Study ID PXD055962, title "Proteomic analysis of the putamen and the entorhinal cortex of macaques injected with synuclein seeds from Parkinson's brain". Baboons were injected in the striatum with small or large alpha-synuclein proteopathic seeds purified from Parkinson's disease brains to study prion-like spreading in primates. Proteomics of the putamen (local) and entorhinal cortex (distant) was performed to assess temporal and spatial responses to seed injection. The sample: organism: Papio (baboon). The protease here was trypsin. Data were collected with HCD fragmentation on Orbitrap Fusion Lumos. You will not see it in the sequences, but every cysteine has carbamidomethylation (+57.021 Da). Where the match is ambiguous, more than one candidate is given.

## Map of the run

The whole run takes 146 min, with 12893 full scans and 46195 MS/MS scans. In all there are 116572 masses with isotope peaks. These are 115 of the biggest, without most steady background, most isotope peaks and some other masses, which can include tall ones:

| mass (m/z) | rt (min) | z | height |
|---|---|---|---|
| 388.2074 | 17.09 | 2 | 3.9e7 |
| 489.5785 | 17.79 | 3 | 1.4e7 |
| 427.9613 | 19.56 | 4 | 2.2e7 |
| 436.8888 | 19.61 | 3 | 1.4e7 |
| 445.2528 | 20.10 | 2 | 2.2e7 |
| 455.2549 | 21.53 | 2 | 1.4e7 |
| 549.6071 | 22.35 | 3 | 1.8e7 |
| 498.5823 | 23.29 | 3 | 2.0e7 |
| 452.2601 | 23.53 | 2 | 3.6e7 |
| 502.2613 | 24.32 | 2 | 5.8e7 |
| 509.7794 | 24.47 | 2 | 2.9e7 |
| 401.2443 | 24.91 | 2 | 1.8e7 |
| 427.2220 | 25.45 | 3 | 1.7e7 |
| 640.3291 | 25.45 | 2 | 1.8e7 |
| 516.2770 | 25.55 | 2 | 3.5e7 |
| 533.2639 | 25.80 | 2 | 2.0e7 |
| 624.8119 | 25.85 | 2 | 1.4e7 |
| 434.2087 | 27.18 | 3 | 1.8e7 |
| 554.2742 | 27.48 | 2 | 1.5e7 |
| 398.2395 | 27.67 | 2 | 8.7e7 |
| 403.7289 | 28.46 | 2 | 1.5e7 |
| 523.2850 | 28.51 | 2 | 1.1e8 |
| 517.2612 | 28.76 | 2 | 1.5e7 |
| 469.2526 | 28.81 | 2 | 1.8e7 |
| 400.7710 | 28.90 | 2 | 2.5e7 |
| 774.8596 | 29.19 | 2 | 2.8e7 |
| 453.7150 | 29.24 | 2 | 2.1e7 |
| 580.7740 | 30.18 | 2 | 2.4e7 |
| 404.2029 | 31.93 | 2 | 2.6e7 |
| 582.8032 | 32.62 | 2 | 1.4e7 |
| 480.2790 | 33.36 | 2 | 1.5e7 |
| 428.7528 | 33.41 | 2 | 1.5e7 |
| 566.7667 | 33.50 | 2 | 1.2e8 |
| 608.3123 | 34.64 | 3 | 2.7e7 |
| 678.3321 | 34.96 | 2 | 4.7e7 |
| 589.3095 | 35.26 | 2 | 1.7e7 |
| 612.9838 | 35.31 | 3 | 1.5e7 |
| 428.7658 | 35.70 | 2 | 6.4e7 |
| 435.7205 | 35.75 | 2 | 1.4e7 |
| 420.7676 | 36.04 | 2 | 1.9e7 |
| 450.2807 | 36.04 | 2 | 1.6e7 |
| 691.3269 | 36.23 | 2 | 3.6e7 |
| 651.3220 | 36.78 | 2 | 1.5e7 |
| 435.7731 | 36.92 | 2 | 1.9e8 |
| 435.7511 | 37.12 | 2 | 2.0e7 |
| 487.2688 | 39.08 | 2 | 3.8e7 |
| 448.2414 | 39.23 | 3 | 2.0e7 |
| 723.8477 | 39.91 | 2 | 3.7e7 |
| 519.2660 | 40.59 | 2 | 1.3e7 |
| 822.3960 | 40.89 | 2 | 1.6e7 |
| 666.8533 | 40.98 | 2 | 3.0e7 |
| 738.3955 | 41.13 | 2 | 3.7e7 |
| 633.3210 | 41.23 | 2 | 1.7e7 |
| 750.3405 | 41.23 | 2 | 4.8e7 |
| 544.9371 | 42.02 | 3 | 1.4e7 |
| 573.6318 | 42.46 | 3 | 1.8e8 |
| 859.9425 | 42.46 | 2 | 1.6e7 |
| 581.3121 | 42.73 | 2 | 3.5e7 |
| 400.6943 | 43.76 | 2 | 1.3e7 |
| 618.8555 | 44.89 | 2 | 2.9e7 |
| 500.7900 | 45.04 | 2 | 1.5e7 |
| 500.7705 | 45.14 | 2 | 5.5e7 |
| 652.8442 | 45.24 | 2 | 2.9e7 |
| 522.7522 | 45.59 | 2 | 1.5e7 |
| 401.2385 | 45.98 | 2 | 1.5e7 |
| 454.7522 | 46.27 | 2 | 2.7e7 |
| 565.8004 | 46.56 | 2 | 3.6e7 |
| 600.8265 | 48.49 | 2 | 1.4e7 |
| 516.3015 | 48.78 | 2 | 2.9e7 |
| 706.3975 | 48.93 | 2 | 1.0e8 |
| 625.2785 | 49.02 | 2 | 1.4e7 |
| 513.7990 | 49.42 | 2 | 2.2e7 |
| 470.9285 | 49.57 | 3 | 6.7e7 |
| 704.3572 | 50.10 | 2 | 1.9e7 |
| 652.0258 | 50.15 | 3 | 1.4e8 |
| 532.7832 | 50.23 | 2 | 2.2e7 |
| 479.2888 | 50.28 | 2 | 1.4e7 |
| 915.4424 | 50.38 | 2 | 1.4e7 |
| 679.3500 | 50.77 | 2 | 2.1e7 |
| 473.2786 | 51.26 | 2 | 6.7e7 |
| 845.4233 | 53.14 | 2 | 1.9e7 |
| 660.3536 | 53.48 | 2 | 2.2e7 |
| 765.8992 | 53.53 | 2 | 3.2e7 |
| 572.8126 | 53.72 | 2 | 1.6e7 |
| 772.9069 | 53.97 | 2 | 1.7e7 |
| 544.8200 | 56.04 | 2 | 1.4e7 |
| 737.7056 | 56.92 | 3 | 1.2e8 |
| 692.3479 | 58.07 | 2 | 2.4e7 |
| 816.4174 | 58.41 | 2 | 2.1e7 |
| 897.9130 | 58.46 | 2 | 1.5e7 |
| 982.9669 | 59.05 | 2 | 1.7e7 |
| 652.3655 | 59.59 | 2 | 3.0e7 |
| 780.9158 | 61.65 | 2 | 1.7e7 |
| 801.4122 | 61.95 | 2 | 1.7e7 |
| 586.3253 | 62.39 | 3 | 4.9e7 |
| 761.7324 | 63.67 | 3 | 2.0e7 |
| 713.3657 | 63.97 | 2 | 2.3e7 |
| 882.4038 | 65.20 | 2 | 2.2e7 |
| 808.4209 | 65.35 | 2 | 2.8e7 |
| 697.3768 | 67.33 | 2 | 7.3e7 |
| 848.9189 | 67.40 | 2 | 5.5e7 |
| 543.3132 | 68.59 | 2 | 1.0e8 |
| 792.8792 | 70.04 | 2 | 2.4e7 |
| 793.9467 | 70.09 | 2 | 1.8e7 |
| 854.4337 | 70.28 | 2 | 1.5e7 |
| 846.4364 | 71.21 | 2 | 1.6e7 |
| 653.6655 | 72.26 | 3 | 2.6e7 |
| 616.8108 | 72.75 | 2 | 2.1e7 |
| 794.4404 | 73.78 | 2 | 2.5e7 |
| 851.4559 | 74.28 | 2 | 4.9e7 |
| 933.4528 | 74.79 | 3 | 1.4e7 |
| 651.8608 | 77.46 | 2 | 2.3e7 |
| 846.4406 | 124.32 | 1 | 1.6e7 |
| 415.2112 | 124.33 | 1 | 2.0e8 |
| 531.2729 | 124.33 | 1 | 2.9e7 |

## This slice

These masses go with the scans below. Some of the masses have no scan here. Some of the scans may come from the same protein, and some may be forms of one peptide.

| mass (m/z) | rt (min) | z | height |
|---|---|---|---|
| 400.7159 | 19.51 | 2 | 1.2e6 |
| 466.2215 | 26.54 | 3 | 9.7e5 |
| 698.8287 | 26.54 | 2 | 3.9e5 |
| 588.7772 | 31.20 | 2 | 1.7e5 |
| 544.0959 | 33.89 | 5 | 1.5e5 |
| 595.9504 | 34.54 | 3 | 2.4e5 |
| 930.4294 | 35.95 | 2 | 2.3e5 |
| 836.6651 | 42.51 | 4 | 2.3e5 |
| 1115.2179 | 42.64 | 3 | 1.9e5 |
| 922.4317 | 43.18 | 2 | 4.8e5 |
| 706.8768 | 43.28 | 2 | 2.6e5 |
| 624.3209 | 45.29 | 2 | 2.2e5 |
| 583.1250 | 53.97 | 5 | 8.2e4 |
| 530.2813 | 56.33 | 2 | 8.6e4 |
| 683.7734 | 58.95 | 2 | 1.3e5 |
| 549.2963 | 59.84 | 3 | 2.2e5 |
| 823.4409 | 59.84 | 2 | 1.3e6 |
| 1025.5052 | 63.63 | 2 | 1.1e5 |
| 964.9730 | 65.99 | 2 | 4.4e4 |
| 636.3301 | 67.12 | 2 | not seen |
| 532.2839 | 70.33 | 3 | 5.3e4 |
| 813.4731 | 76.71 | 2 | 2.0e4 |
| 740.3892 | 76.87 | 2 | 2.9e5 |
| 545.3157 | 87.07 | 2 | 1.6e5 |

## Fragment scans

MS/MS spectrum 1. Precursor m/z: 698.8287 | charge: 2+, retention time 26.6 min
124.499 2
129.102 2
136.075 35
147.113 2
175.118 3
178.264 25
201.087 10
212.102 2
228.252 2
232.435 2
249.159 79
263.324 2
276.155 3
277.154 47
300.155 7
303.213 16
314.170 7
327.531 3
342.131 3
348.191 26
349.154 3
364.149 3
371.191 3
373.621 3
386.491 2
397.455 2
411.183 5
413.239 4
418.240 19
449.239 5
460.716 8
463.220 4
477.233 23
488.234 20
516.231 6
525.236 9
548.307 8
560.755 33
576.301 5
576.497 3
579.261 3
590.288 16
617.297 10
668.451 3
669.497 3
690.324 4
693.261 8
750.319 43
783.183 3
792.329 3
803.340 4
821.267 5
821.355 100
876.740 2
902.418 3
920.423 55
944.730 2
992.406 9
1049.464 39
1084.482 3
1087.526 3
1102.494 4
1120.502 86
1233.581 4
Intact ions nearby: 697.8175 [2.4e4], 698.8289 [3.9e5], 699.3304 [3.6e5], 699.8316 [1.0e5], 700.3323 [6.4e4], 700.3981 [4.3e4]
Matched peaks: 129.10 is y1-H2O, 136.08 is imm Y, 147.11 is y1, 201.09 is int AE, 249.16 is a2, 277.15 is b2, 300.16 is int AEV, 303.21 is y2, 314.17 is int LAE, 348.19 is b3, 371.19 is int AEVA, 411.18 is y7²⁺, 413.24 is int LAEV, 418.24 is y3, 449.24 is a4, 460.72 is y8²⁺, 477.23 is b4, 525.24 is y9²⁺, 548.31 is a5, 560.76 is y10²⁺, 576.30 is b5, 590.29 is y5, 617.30 is y11²⁺, 750.32 is y6, 803.34 is y7-H2O, 821.36 is y7, 902.42 is y8-H2O, 920.42 is y8, 1049.46 is y9, 1102.49 is y10-H2O, 1120.50 is y10, 1233.58 is y11
Proposed sequence: YLAEVACGDDRK
Probability: 99%
Source protein: 14-3-3 protein theta (YWHAQ, A0A096NIX1, Papio anubis)

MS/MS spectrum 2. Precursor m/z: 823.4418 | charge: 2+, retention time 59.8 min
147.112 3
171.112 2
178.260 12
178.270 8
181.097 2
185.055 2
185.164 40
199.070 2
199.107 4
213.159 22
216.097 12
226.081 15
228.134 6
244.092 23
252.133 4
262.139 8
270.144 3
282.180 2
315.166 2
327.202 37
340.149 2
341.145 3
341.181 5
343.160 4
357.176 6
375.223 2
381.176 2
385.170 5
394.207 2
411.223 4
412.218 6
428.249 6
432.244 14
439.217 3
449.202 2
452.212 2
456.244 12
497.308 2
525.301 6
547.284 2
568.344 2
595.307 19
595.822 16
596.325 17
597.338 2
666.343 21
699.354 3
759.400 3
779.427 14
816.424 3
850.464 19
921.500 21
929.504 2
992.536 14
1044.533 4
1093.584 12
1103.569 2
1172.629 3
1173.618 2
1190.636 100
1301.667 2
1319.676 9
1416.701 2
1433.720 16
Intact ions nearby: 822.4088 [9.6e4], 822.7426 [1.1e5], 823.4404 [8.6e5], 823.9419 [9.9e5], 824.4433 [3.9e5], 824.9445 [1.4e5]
Matched peaks: 147.11 is y1, 171.11 is int GL, 181.10 is int PT-H2O, 185.16 is a2, 199.11 is int PT, 213.16 is b2, 216.10 is int NE-CO, 226.08 is int NE-H2O, 228.13 is int IN, 244.09 is int NE, 252.13 is int PTA-H2O, 262.14 is y2, 270.14 is int PTA, 315.17 is int TAAA, 327.20 is b3, 341.15 is int NEP, 341.18 is int PTAA, 357.18 is int INE, 375.22 is y3, 412.22 is int PTAAA, 428.25 is a4, 432.24 is y4, 439.22 is b4-NH3, 449.20 is int YGLD, 456.24 is b4, 525.30 is int PTAAAL, 595.31 is y5, 595.82 is y12²⁺, 596.33 is y12²⁺ 13C, 666.34 is y6, 779.43 is y7, 850.46 is y8, 921.50 is y9, 992.54 is y10, 1093.58 is y11, 1172.63 is y12-H2O, 1173.62 is y12-NH3, 1190.64 is y12, 1301.67 is y13-H2O, 1319.68 is y13, 1416.70 is y14-NH3, 1433.72 is y14
Proposed sequence: VINEPTAAALAYGLDK
Probability: 99%
Source protein: Stress-70 protein, mitochondrial (A0A096MUK6, Papio anubis)

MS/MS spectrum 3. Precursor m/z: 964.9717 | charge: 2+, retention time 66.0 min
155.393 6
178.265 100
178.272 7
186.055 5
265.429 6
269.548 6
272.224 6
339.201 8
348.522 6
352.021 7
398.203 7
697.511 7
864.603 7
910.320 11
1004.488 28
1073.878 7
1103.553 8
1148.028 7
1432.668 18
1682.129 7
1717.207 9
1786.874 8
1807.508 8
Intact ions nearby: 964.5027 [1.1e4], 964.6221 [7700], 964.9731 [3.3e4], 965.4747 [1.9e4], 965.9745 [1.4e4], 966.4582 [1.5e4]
Matched peaks: 339.20 is int PAAV, 398.20 is b5, 1004.49 is y8, 1103.55 is y9, 1432.67 is y12
Proposed sequence: ASPAAVEEAVPE(+14.02)WASCLK
Probability: 35%
Source protein: Synaptopodin (SYNPO, A0A096N5T1, Papio anubis), if the peptide is right

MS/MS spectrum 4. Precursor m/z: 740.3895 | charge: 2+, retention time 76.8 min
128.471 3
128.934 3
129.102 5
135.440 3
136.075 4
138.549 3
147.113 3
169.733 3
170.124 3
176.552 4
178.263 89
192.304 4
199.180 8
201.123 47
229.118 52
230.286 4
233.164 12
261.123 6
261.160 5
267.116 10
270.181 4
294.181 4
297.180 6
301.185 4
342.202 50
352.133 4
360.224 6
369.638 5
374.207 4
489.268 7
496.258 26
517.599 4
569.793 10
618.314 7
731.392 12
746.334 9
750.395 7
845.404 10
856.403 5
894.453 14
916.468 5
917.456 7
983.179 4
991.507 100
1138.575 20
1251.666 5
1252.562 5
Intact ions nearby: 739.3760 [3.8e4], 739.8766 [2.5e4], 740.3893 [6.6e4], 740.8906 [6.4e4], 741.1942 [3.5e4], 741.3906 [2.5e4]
Matched peaks: 129.10 is y1-H2O, 136.08 is imm Y, 147.11 is y1, 201.12 is a2, 229.12 is b2, 233.16 is int LF-CO, 261.12 is int PY, 261.16 is int LF, 342.20 is b3, 360.22 is y3, 374.21 is int PYI, 489.27 is b4, 496.26 is y8²⁺, 569.79 is y9²⁺, 618.31 is y5, 731.39 is y6, 746.33 is int PYIEEN, 894.45 is y7, 991.51 is b8, 1138.58 is y9, 1251.67 is y10
Proposed sequence: DILFPYIEENVK
Probability: 99%
Source protein: Enolase-phosphatase E1 (ENOPH1, A0A096N9F1, Papio anubis)

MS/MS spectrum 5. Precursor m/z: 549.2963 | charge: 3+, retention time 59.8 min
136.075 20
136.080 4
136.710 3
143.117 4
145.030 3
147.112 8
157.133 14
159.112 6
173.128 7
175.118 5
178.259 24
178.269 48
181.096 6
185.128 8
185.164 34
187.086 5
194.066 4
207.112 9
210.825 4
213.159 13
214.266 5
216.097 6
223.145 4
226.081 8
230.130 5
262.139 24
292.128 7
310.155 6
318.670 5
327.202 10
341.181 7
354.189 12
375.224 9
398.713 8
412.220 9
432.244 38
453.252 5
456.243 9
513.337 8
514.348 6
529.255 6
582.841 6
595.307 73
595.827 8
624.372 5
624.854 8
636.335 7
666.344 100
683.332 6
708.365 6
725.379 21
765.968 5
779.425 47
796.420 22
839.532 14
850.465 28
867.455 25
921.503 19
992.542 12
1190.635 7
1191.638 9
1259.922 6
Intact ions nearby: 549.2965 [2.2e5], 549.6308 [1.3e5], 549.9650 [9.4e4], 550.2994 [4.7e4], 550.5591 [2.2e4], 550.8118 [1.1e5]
The same neutral mass as scan 2, at another charge and at about the same time. The peaks in common include that scan's y5, y6, y7, y8, y9, y10, y12 and y12²⁺.
Matched peaks: 136.08 is imm Y, 147.11 is y1, 157.13 is int AL-CO, 185.13 is int AL, 185.16 is a2, 213.16 is b2, 262.14 is y2, 292.13 is int AYG, 327.20 is b3, 341.18 is int PTAA, 375.22 is y3, 412.22 is int PTAAA, 432.24 is y4, 456.24 is b4, 595.31 is y5, 595.83 is y12²⁺, 636.34 is b6-H2O, 666.34 is y6, 725.38 is b7, 779.43 is y7, 796.42 is b8, 850.47 is y8, 867.46 is b9, 921.50 is y9, 992.54 is y10, 1190.64 is y12, 1191.64 is y12 13C
Proposed sequence: VINEPTAAALAYGLDK
Probability: 99%
Source protein: Stress-70 protein, mitochondrial (A0A096MUK6, Papio anubis)

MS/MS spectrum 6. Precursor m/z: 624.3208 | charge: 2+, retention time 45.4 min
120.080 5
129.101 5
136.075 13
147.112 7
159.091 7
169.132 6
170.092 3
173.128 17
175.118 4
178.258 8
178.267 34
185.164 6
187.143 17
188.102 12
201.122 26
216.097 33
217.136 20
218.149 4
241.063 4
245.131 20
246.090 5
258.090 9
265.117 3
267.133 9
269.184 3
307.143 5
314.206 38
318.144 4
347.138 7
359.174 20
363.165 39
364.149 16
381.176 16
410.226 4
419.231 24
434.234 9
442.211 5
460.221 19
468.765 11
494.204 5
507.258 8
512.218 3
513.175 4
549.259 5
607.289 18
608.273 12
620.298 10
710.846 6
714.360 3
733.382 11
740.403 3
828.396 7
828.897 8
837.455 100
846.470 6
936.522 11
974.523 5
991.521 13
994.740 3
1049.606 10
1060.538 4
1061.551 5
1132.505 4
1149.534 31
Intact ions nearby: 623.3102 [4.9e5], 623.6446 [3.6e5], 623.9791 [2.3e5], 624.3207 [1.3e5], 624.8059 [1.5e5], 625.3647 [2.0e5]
Matched peaks: 159.09 is imm W, 175.12 is y1, 434.23 is y4, 549.26 is y5, 620.30 is y6, 733.38 is y7, 846.47 is y8, 974.52 is y9, 1061.55 is y10
Proposed sequence: WSQLLAN(+0.98)SATR
Probability: 90%
Source protein: Spectrin alpha chain, non-erythrocytic 1 (SPTAN1, A0A2I3M9C3, Papio anubis)

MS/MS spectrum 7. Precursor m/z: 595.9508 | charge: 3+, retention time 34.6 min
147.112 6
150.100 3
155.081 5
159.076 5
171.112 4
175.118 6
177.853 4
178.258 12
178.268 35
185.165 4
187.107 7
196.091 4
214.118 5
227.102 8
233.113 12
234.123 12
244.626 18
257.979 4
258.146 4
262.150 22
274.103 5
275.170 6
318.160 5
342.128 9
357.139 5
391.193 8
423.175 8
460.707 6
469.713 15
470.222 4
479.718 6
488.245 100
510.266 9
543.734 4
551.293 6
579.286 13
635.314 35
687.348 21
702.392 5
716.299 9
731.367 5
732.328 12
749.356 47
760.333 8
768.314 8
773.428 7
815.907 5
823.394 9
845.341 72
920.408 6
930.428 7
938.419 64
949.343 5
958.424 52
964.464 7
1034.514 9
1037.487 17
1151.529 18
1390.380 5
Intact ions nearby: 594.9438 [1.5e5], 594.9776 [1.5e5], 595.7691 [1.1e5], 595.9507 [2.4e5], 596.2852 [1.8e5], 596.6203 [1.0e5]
Matched peaks: 171.11 is b2, 175.12 is y1, 214.12 is int VN, 227.10 is int PE, 244.63 is y4²⁺, 262.15 is y2, 318.16 is y5²⁺, 342.13 is int PED, 391.19 is y3, 460.71 is b9-H2O²⁺, 469.71 is b9²⁺, 488.25 is y4, 510.27 is b5, 579.29 is b6-H2O, 635.31 is y5, 732.33 is y6-NH3, 749.36 is y6, 823.39 is b8, 920.41 is b9-H2O, 938.42 is b9, 1037.49 is b10, 1151.53 is b11
Proposed sequence: AVTHTSPEDVNFPESR
Probability: 99%
Source protein: Tubulin-specific chaperone D (TBCD, A0A096NTQ7, Papio anubis)

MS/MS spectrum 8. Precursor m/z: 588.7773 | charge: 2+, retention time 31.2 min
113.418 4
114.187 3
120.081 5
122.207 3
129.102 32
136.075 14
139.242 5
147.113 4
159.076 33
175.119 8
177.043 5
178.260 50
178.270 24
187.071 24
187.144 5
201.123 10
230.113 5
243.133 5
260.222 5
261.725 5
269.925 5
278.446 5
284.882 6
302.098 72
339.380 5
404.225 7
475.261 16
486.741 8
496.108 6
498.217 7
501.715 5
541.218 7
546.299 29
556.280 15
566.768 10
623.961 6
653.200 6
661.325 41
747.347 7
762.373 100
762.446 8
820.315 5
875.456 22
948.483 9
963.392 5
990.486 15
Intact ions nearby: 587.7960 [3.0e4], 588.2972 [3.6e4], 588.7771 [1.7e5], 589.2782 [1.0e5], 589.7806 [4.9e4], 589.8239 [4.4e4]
Matched peaks: 159.08 is a2, 175.12 is y1, 187.07 is b2, 230.11 is int QT, 302.10 is b3, 404.23 is y3, 475.26 is y4, 486.74 is y9-H2O²⁺, 498.22 is b5-H2O, 546.30 is y5, 661.33 is y6, 762.37 is y7, 875.46 is y8, 990.49 is y9
Proposed sequence: DADLTDAAQTR
Probability: 99%
Source protein: GDP-L-fucose synthase (GFUS, A0A096N9Y9, Papio anubis)

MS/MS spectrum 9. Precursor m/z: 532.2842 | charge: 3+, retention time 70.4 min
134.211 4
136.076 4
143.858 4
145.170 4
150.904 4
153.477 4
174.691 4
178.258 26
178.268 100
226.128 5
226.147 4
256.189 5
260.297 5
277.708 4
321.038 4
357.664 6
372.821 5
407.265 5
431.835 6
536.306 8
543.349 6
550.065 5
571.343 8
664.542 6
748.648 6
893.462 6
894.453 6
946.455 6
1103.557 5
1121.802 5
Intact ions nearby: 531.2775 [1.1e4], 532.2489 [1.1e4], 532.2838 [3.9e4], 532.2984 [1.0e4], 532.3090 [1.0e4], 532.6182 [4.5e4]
Matched peaks: 407.27 is y3, 536.31 is y4, 543.35 is a5, 571.34 is b5, 893.46 is y7, 946.46 is b8
Proposed sequence: KIESLMDEIEFLK
Probability: 90%
Source protein: Vimentin (PRPH, A0A096NAQ5, Papio anubis)

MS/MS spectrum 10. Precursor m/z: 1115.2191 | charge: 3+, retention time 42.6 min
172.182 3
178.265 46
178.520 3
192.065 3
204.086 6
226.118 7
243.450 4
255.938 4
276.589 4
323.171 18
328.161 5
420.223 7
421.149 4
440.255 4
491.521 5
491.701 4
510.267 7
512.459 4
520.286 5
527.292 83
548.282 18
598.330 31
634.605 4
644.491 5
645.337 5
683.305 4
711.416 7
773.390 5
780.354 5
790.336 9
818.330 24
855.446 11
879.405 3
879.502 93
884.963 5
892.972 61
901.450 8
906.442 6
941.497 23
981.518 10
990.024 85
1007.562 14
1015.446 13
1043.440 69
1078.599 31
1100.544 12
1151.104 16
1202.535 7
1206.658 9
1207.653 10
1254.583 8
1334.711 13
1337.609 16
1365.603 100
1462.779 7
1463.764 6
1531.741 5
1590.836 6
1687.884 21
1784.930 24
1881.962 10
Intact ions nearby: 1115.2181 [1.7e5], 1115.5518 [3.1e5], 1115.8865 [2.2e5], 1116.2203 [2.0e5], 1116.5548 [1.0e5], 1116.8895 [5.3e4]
Matched peaks: 226.12 is int PQ, 323.17 is int PPQ, 328.16 is int QQA, 420.22 is int PPQP, 440.26 is y9²⁺, 510.27 is y5-NH3, 527.29 is y5, 548.28 is int PPPQQ, 598.33 is y6, 645.34 is int PPPPQQ, 683.31 is b13²⁺, 711.42 is y7, 780.35 is b15²⁺, 790.34 is a7, 818.33 is b7, 879.50 is y9, 892.97 is y17²⁺, 941.50 is y18²⁺, 981.52 is y19-NH3²⁺, 990.02 is y19²⁺, 1007.56 is y10, 1015.45 is a10, 1043.44 is b10, 1078.60 is y11, 1151.10 is y22²⁺, 1206.66 is y12, 1207.65 is y12 13C, 1334.71 is y13, 1337.61 is a13, 1365.60 is b13, 1462.78 is y14, 1590.84 is y15, 1687.88 is y16, 1784.93 is y17
Proposed sequence: YSEATEHPGAPPQPPPPQQQQAQPALAPPSAR
Probability: 99%
Source protein: Microtubule associated protein 6 (MAP6, A0A8I5NZJ8, Papio anubis)

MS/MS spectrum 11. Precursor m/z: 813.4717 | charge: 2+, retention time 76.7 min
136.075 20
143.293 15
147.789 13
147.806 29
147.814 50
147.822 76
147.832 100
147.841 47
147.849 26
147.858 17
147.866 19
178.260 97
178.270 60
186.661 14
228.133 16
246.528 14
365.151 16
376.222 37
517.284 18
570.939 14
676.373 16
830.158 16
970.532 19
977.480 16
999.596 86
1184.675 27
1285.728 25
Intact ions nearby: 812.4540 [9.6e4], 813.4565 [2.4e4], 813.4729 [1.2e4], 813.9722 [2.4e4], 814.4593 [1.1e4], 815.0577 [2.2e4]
Matched peaks: 228.13 is b3, 676.37 is y6, 999.60 is y9, 1184.68 is y11, 1285.73 is y12
Proposed sequence: GGLLTNAPLLFGPTVR
Probability: 90%
Source protein: Small ribosomal subunit protein uS2m (MRPS2, A0A8I5NTG2, Papio anubis)

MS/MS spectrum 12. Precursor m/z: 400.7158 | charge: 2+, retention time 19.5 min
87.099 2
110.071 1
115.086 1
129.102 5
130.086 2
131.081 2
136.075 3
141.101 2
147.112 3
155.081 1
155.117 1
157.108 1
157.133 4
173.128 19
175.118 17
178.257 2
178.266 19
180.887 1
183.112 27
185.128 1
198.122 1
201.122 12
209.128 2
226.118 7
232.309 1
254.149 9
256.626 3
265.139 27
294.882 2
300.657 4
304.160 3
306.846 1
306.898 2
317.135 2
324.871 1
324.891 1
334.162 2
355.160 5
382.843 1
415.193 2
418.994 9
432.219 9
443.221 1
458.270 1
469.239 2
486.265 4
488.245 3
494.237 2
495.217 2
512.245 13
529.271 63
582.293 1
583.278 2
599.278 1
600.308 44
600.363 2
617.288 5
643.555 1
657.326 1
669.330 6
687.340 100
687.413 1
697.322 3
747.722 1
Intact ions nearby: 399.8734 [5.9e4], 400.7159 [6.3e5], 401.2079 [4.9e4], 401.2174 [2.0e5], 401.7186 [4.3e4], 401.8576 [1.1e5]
Matched peaks: 157.11 is y1-H2O, 173.13 is a2, 175.12 is y1, 183.11 is b2-H2O, 198.12 is int PQ-CO, 201.12 is b2, 226.12 is int PQ, 254.15 is b3-H2O, 256.63 is y4-NH3²⁺, 265.14 is y4²⁺, 300.66 is y5²⁺, 304.16 is y2, 355.16 is int PQE, 415.19 is y3-NH3, 432.22 is y3, 512.25 is y4-NH3, 529.27 is y4, 582.29 is y5-H2O, 583.28 is y5-NH3, 600.31 is y5, 669.33 is y6-H2O, 687.34 is y6
Proposed sequence: ISAPQER
Probability: 99%
Source protein: Actin related protein 1A (ACTR1A, A0A2I3LT44, Papio anubis)

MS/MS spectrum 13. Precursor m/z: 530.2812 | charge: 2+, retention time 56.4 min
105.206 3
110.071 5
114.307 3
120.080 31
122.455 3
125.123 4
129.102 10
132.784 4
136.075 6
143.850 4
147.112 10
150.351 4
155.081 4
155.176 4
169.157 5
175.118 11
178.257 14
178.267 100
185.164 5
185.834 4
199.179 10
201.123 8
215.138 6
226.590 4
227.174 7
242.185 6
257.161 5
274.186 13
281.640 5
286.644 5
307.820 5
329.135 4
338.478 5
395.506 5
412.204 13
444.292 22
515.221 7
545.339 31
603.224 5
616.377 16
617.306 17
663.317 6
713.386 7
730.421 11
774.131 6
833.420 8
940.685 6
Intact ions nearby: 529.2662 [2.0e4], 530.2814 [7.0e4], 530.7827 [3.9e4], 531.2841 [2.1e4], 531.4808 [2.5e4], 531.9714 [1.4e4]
Matched peaks: 120.08 is imm F, 155.08 is a2, 175.12 is y1, 257.16 is y2-NH3, 274.19 is y2, 444.29 is y4, 515.22 is b5, 545.34 is y5, 616.38 is y6, 713.39 is y7-NH3, 730.42 is y7
Proposed sequence: (-17.03)-QAFNATAVVR
Probability: 99%
Source protein: calcium/calmodulin-dependent protein kinase (CAMK1D, A0A096P3F8, Papio anubis)

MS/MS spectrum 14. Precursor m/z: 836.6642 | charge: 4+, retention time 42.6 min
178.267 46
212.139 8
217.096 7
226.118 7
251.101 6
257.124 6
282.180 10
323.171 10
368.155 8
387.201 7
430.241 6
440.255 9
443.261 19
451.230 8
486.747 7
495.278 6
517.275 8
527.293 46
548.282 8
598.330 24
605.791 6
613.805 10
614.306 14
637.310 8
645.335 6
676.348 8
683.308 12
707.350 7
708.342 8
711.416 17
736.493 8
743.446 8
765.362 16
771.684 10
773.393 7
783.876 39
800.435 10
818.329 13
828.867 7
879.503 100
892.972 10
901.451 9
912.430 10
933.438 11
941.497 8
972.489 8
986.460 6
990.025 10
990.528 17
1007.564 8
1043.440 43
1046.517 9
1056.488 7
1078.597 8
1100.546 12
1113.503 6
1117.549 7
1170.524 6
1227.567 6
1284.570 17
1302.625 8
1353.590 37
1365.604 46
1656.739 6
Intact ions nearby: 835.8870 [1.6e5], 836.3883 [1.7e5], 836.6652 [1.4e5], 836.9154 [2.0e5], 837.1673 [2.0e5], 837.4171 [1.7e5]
Same neutral mass as scan 10, at another charge and at about the same time. The peaks in common include that scan's y7, y9, y9²⁺, y10, y11, y17²⁺, y18²⁺ and y19²⁺.
Matched peaks: 226.12 is int PQ, 251.10 is b2, 257.12 is int QQ, 282.18 is int PAL, 323.17 is int PPQ, 368.16 is int TEH, 430.24 is y4, 440.26 is y9²⁺, 451.23 is int PPQQ, 495.28 is y10-H2O²⁺, 517.28 is int PPQPP, 527.29 is y5, 548.28 is int PPPQQ, 598.33 is y6, 645.34 is int PPPPQQ, 683.31 is b13²⁺, 707.35 is int PPQQQQ, 711.42 is y7, 818.33 is b7, 879.50 is y9, 892.97 is y17²⁺, 941.50 is y18²⁺, 990.03 is y19²⁺, 990.53 is y10-NH3, 1007.56 is y10, 1043.44 is b10, 1078.60 is y11, 1365.60 is b13
Proposed sequence: YSEATEHPGAPPQPPPPQQQQAQPALAPPSAR
Probability: 90%
Source protein: Microtubule associated protein 6 (MAP6, A0A8I5NZJ8, Papio anubis)
Apparently also in the isolation window: LEQGQAIDDLM(+15.99)PAQK (2+, m/z 836.91): 443.26 is y4, 933.44 is y8, 1046.52 is y9, 1117.55 is y10, 1302.63 is y12

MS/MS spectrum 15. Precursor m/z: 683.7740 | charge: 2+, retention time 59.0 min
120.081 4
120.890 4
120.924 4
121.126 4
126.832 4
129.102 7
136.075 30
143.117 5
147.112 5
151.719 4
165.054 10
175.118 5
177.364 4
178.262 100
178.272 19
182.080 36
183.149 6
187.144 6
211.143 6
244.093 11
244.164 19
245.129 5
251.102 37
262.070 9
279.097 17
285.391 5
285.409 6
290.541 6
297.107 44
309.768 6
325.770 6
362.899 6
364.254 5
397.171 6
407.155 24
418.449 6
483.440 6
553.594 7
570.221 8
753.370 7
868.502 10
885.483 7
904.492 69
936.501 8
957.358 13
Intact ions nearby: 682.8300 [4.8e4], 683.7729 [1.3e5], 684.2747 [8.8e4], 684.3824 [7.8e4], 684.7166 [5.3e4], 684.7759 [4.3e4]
Matched peaks: 136.08 is imm Y, 182.08 is y1, 251.10 is a2, 279.10 is b2, 297.11 is y2, 407.16 is b3, 570.22 is b4, 957.36 is b8
Proposed sequence: DYQYSDQGIDY
Probability: 99%
Source protein: Calponin (CNN3, A0A096MP12, Papio anubis)

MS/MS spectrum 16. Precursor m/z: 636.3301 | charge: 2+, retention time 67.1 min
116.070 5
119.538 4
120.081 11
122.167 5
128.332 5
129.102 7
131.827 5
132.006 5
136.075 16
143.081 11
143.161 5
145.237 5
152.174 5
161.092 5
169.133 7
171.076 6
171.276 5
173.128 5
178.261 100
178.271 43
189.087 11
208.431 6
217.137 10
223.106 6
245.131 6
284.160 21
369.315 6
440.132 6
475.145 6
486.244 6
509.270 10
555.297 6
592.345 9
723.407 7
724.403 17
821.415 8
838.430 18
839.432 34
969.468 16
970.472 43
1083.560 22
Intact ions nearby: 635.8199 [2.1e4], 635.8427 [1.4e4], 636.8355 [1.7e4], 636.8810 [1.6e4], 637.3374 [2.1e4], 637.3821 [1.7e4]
Matched peaks: 120.08 is imm F, 129.10 is y1-H2O, 161.09 is a2, 171.08 is b2-H2O, 189.09 is b2, 284.16 is b3-H2O, 970.47 is y8, 1083.56 is y9
Proposed sequence: TSIIDFTVTM(+15.99)K
Probability: 60%
Source protein: Dynein axonemal heavy chain 5 (DNAH5, A0A8I5NHI7, Papio anubis), if the peptide is right
Apparently also in the isolation window: STLMDTLFNTK (2+, m/z 635.82): 509.27 is y4, 723.41 is y6, 838.43 is y7, 969.47 is y8

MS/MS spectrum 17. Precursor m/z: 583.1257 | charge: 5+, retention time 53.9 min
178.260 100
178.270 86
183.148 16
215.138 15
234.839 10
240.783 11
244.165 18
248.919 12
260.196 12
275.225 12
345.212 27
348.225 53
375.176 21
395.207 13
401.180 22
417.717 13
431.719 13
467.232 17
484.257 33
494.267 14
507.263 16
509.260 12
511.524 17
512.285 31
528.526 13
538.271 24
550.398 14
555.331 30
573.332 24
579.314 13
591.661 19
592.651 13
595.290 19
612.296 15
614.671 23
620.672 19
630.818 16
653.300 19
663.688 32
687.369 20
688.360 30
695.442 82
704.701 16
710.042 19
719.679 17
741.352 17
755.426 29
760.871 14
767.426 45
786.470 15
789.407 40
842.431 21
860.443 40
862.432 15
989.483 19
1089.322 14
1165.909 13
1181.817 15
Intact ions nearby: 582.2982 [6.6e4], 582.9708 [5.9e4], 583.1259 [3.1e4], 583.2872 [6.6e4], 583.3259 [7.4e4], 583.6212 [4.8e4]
Matched peaks: 244.17 is y2, 348.23 is y7²⁺, 375.18 is b6²⁺, 431.72 is b7²⁺, 591.66 is b16³⁺, 620.67 is b17³⁺, 695.44 is y7, 767.43 is b13²⁺, 862.43 is b7
Proposed sequence: RGDHPWIPKPVHIPAASQASAPILGAPK
Probability: 90%
Source protein: Microtubule associated protein 6 (MAP6, A0A8I5NZJ8, Papio anubis)
Apparently also in the isolation window: GPDGLTAFEATDNQAIK (3+, m/z 583.29): 260.20 is y2, 573.33 is y5, 612.30 is b7, 688.36 is y6, 789.41 is y7, 860.44 is y8, 989.48 is y9

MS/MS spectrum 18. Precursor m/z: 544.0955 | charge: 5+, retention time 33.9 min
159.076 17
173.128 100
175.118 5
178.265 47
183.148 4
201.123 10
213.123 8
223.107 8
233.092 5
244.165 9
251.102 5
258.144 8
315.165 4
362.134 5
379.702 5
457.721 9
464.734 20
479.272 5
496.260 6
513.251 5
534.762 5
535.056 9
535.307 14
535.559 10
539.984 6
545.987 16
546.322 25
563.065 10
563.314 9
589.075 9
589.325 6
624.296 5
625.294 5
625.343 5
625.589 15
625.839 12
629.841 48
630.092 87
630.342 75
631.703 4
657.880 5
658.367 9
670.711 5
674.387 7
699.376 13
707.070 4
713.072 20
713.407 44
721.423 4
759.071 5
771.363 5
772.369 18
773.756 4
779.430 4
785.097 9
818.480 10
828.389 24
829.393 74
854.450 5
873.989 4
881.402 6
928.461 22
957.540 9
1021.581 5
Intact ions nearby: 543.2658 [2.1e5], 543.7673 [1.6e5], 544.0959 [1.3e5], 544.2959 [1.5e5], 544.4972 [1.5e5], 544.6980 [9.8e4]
Matched peaks: 173.13 is a2, 201.12 is b2, 244.17 is y2, 479.27 is y9²⁺, 545.99 is y15³⁺, 546.32 is y5, 631.70 is y17³⁺, 674.39 is y6, 713.07 is y19³⁺, 713.41 is y19³⁺ 13C, 721.42 is y13²⁺, 785.10 is y21³⁺, 818.48 is y15²⁺, 873.99 is y16-H2O²⁺, 957.54 is y9
Proposed sequence: SLYSEPFKEPPKVEKPSVQSSKPK
Probability: 90%
Source protein: Microtubule associated protein 6 (MAP6, A0A8I5NZJ8, Papio anubis)
Apparently also in the isolation window: SAVGFEYQGK (2+, m/z 543.27): 159.08 is b2, 258.14 is b3, 315.17 is b4, 624.30 is y5, 771.36 is y6, 828.39 is y7

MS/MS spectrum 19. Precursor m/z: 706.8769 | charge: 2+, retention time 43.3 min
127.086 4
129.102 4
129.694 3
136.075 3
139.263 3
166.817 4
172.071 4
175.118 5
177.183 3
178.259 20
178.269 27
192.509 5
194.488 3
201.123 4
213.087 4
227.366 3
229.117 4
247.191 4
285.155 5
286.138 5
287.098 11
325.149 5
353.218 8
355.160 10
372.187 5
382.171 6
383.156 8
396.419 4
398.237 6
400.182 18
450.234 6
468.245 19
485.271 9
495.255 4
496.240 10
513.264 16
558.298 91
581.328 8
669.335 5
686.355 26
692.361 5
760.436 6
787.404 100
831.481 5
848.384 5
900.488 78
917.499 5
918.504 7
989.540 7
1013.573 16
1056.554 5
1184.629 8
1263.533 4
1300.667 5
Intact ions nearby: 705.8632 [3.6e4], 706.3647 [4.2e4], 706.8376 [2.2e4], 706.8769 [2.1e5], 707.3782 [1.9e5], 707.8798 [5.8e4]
Matched peaks: 172.07 is int GN, 175.12 is y1, 201.12 is a2, 229.12 is b2, 285.16 is int GNL, 286.14 is b3, 287.10 is int DGN, 372.19 is a4, 382.17 is b4-H2O, 383.16 is b4-NH3, 398.24 is int GNLL, 400.18 is b4, 485.27 is a5, 495.26 is b5-H2O, 496.24 is b5-NH3, 513.26 is b5, 558.30 is y5, 669.34 is y6-NH3, 686.36 is y6, 787.40 is y7, 900.49 is y8, 1013.57 is y9, 1184.63 is y11
Proposed sequence: LDGNLLTQPGQTR
Probability: 99%
Source protein: Tubulin-specific chaperone D (TBCD, A0A096NTQ7, Papio anubis)

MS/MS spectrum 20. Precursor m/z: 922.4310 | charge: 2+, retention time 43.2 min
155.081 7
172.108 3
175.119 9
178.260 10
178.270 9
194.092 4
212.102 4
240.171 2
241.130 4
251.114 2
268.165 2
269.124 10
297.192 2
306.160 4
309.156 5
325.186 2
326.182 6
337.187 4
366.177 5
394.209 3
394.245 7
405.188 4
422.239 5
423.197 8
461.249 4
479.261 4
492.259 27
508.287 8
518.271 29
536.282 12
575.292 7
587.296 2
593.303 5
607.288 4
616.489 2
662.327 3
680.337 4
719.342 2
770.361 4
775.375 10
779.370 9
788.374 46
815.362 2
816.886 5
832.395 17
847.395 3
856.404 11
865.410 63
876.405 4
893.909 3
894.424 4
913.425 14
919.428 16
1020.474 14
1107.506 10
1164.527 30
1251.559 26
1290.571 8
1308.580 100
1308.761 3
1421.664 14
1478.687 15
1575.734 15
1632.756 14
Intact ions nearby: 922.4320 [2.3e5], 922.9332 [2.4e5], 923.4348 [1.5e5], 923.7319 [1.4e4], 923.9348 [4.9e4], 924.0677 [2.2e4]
Matched peaks: 155.08 is int GP, 175.12 is y1, 194.09 is b3-H2O, 212.10 is b3, 241.13 is a4, 251.11 is b4-H2O, 268.17 is int PGL, 269.12 is b4, 306.16 is y2, 309.16 is int GPGP, 325.19 is int GPGL, 366.18 is b5, 405.19 is b6-H2O, 422.24 is int PGPGL, 423.20 is b6, 479.26 is int PGPGLG, 492.26 is y4, 508.29 is a7, 518.27 is b7-H2O, 536.28 is b7, 575.29 is b8-H2O, 593.30 is b8, 607.29 is y5, 662.33 is b9-H2O, 680.34 is b9, 719.34 is b10-H2O, 775.38 is y7, 779.37 is y17-H2O²⁺, 788.37 is y17²⁺, 815.36 is y8-NH3, 816.89 is y18²⁺, 832.40 is y8, 856.40 is y19-H2O²⁺, 865.41 is y19²⁺, 913.43 is prec-H2O²⁺, 919.43 is y9, 1020.47 is y10, 1107.51 is y11, 1164.53 is y12, 1251.56 is y13, 1290.57 is y14-H2O, 1308.58 is y14, 1421.66 is y15, 1478.69 is y16, 1575.73 is y17, 1632.76 is y18
Proposed sequence: GGPGPGLGSGSTSGPADSVMR
Probability: 99%
Source protein: Microtubule associated protein 6 (MAP6, A0A8I5NZJ8, Papio anubis)

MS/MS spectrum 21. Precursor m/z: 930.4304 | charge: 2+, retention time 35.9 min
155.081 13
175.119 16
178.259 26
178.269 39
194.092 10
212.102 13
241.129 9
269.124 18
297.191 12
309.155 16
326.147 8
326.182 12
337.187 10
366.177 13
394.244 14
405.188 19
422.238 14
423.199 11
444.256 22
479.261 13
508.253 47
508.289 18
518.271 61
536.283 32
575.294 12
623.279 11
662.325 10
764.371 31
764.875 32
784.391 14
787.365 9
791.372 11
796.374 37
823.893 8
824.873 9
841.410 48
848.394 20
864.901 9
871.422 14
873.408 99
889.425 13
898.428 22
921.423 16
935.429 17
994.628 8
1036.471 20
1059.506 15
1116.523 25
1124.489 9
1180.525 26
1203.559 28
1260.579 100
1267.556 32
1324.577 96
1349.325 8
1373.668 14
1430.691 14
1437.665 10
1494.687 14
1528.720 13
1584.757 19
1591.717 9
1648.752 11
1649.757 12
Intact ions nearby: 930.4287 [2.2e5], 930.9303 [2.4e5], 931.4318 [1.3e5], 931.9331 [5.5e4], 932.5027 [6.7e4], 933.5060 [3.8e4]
Against scan 20, the neutral mass is about 16.00 Da heavier. Recurring here: that scan's b3, b4, b5, b6, b7 and y1. Shifted by that mass: that scan's y4 to 508.25, y5 to 623.28, y7 to 791.37, y8 to 848.39, y9 to 935.43.
Matched peaks: 155.08 is int GP, 175.12 is y1, 194.09 is b3-H2O, 212.10 is b3, 241.13 is a4, 269.12 is b4, 309.16 is int GPGP, 366.18 is b5, 405.19 is b6-H2O, 422.24 is int PGPGL, 423.20 is b6, 444.26 is y4-CH4SO, 479.26 is int PGPGLG, 508.25 is y4, 508.29 is a7, 518.27 is b7-H2O, 536.28 is b7, 575.29 is b8-H2O, 623.28 is y5, 662.33 is b9-H2O, 764.37 is y17-CH4SO²⁺, 764.88 is y17-CH4SO²⁺ 13C, 784.39 is y8-CH4SO, 787.37 is y17-H2O²⁺, 791.37 is y7, 796.37 is y17²⁺, 824.87 is y18²⁺, 841.41 is y19-CH4SO²⁺, 848.39 is y8, 864.90 is y19-NH3²⁺, 871.42 is y9-CH4SO, 873.41 is y19²⁺, 898.43 is prec-CH4SO²⁺, 921.42 is prec-H2O²⁺, 935.43 is y9, 1036.47 is y10, 1059.51 is y11-CH4SO, 1116.52 is y12-CH4SO, 1180.53 is y12, 1203.56 is y13-CH4SO, 1260.58 is y14-CH4SO, 1267.56 is y13, 1324.58 is y14, 1373.67 is y15-CH4SO, 1430.69 is y16-CH4SO, 1437.67 is y15, 1494.69 is y16, 1584.76 is y18-CH4SO, 1591.72 is y17, 1648.75 is y18, 1649.76 is y18 13C
Proposed sequence: GGPGPGLGSGSTSGPADSVM(+15.99)R
Probability: 99%
Source protein: Microtubule associated protein 6 (MAP6, A0A8I5NZJ8, Papio anubis)

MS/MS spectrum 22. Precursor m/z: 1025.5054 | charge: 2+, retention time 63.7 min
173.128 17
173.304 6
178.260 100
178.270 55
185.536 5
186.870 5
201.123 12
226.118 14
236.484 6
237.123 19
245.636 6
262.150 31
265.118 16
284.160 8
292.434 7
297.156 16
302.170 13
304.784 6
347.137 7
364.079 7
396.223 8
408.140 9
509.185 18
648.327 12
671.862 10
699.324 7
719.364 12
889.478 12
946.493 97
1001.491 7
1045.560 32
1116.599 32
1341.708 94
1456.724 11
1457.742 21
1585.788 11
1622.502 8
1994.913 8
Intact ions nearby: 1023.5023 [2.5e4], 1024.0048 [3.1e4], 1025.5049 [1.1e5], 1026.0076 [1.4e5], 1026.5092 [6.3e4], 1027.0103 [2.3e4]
Matched peaks: 173.13 is a2, 201.12 is b2, 226.12 is int PQ, 237.12 is int TY-CO, 262.15 is y2, 265.12 is int TY, 284.16 is b3-H2O, 297.16 is int PQA, 302.17 is b3, 396.22 is int PQAV, 408.14 is int YED, 509.19 is int TYED, 648.33 is y6, 719.36 is y7, 889.48 is y9, 946.49 is y10, 1045.56 is y11, 1116.60 is y12, 1341.71 is y14, 1456.72 is y15, 1585.79 is y16
Proposed sequence: TVTYEDPQAVGGLASALDSR
Probability: 99%
Source protein: Target of myb1 like 2 membrane trafficking protein (TOM1L2, A0A096P324, Papio anubis)

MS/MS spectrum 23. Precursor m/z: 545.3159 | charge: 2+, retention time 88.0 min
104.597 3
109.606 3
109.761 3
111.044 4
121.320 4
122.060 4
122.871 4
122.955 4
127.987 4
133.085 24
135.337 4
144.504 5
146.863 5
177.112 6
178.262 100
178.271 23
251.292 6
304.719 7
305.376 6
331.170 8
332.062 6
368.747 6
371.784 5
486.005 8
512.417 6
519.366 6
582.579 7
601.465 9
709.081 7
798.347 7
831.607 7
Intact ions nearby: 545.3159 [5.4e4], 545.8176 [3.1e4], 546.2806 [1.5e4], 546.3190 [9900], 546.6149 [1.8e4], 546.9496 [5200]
Matched peaks: 331.17 is b3
Proposed sequence: SRSLARFPR
Probability: 25%
Source protein: Protein phosphatase 4 regulatory subunit 2 (A0A8I5N1T2, Papio anubis), if the peptide is right

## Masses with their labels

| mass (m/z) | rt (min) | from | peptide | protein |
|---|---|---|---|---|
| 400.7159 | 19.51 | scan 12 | ISAPQER | ACTR1A |
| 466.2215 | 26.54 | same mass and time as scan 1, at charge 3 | YLAEVACGDDRK | YWHAQ |
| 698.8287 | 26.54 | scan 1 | YLAEVACGDDRK | YWHAQ |
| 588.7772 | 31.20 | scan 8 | DADLTDAAQTR | GFUS |
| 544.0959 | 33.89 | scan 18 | SLYSEPFKEPPKVEKPSVQSSKPK | MAP6 |
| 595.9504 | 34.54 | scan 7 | AVTHTSPEDVNFPESR | TBCD |
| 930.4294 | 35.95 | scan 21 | GGPGPGLGSGSTSGPADSVM(+15.99)R | MAP6 |
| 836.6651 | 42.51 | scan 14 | YSEATEHPGAPPQPPPPQQQQAQPALAPPSAR | MAP6 |
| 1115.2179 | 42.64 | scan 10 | YSEATEHPGAPPQPPPPQQQQAQPALAPPSAR | MAP6 |
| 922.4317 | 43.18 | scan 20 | GGPGPGLGSGSTSGPADSVMR | MAP6 |
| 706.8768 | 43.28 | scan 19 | LDGNLLTQPGQTR | TBCD |
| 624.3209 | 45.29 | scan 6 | WSQLLAN(+0.98)SATR | SPTAN1 |
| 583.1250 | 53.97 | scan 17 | RGDHPWIPKPVHIPAASQASAPILGAPK | MAP6 |
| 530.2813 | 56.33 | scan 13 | (-17.03)-QAFNATAVVR | CAMK1D |
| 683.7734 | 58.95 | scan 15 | DYQYSDQGIDY | CNN3 |
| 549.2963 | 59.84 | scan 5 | VINEPTAAALAYGLDK | Stress-70 protein, mitochondrial (A0A096MUK6) |
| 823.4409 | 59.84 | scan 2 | VINEPTAAALAYGLDK | Stress-70 protein, mitochondrial (A0A096MUK6) |
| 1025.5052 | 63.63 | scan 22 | TVTYEDPQAVGGLASALDSR | TOM1L2 |
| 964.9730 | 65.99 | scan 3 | ASPAAVEEAVPE(+14.02)WASCLK (only a guess) | SYNPO, if the peptide is right |
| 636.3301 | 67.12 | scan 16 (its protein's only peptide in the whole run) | TSIIDFTVTM(+15.99)K (uncertain) | DNAH5, if the peptide is right (rests on one peptide) |
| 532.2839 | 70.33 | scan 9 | KIESLMDEIEFLK | PRPH |
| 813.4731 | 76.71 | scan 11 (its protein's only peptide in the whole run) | GGLLTNAPLLFGPTVR | MRPS2 (rests on one peptide) |
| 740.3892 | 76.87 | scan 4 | DILFPYIEENVK | ENOPH1 |
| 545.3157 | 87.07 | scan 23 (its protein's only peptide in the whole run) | SRSLARFPR (only a guess) | Protein phosphatase 4 regulatory subunit 2 (A0A8I5N1T2), if the peptide is right (rests on one peptide) |

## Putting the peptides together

- Scans 7 and 19: 2 peptides of Tubulin-specific chaperone D (TBCD, A0A096NTQ7, Papio anubis). These scans cover residues 170-182 and 800-815 of its 1255 residues.
- Scans 10, 14, 17, 18, 20 and 21: 4 peptides of Microtubule associated protein 6 (MAP6, A0A8I5NZJ8, Papio anubis). These scans cover residues 33-64, 103-123, 169-196 and 363-386 of its 792 residues.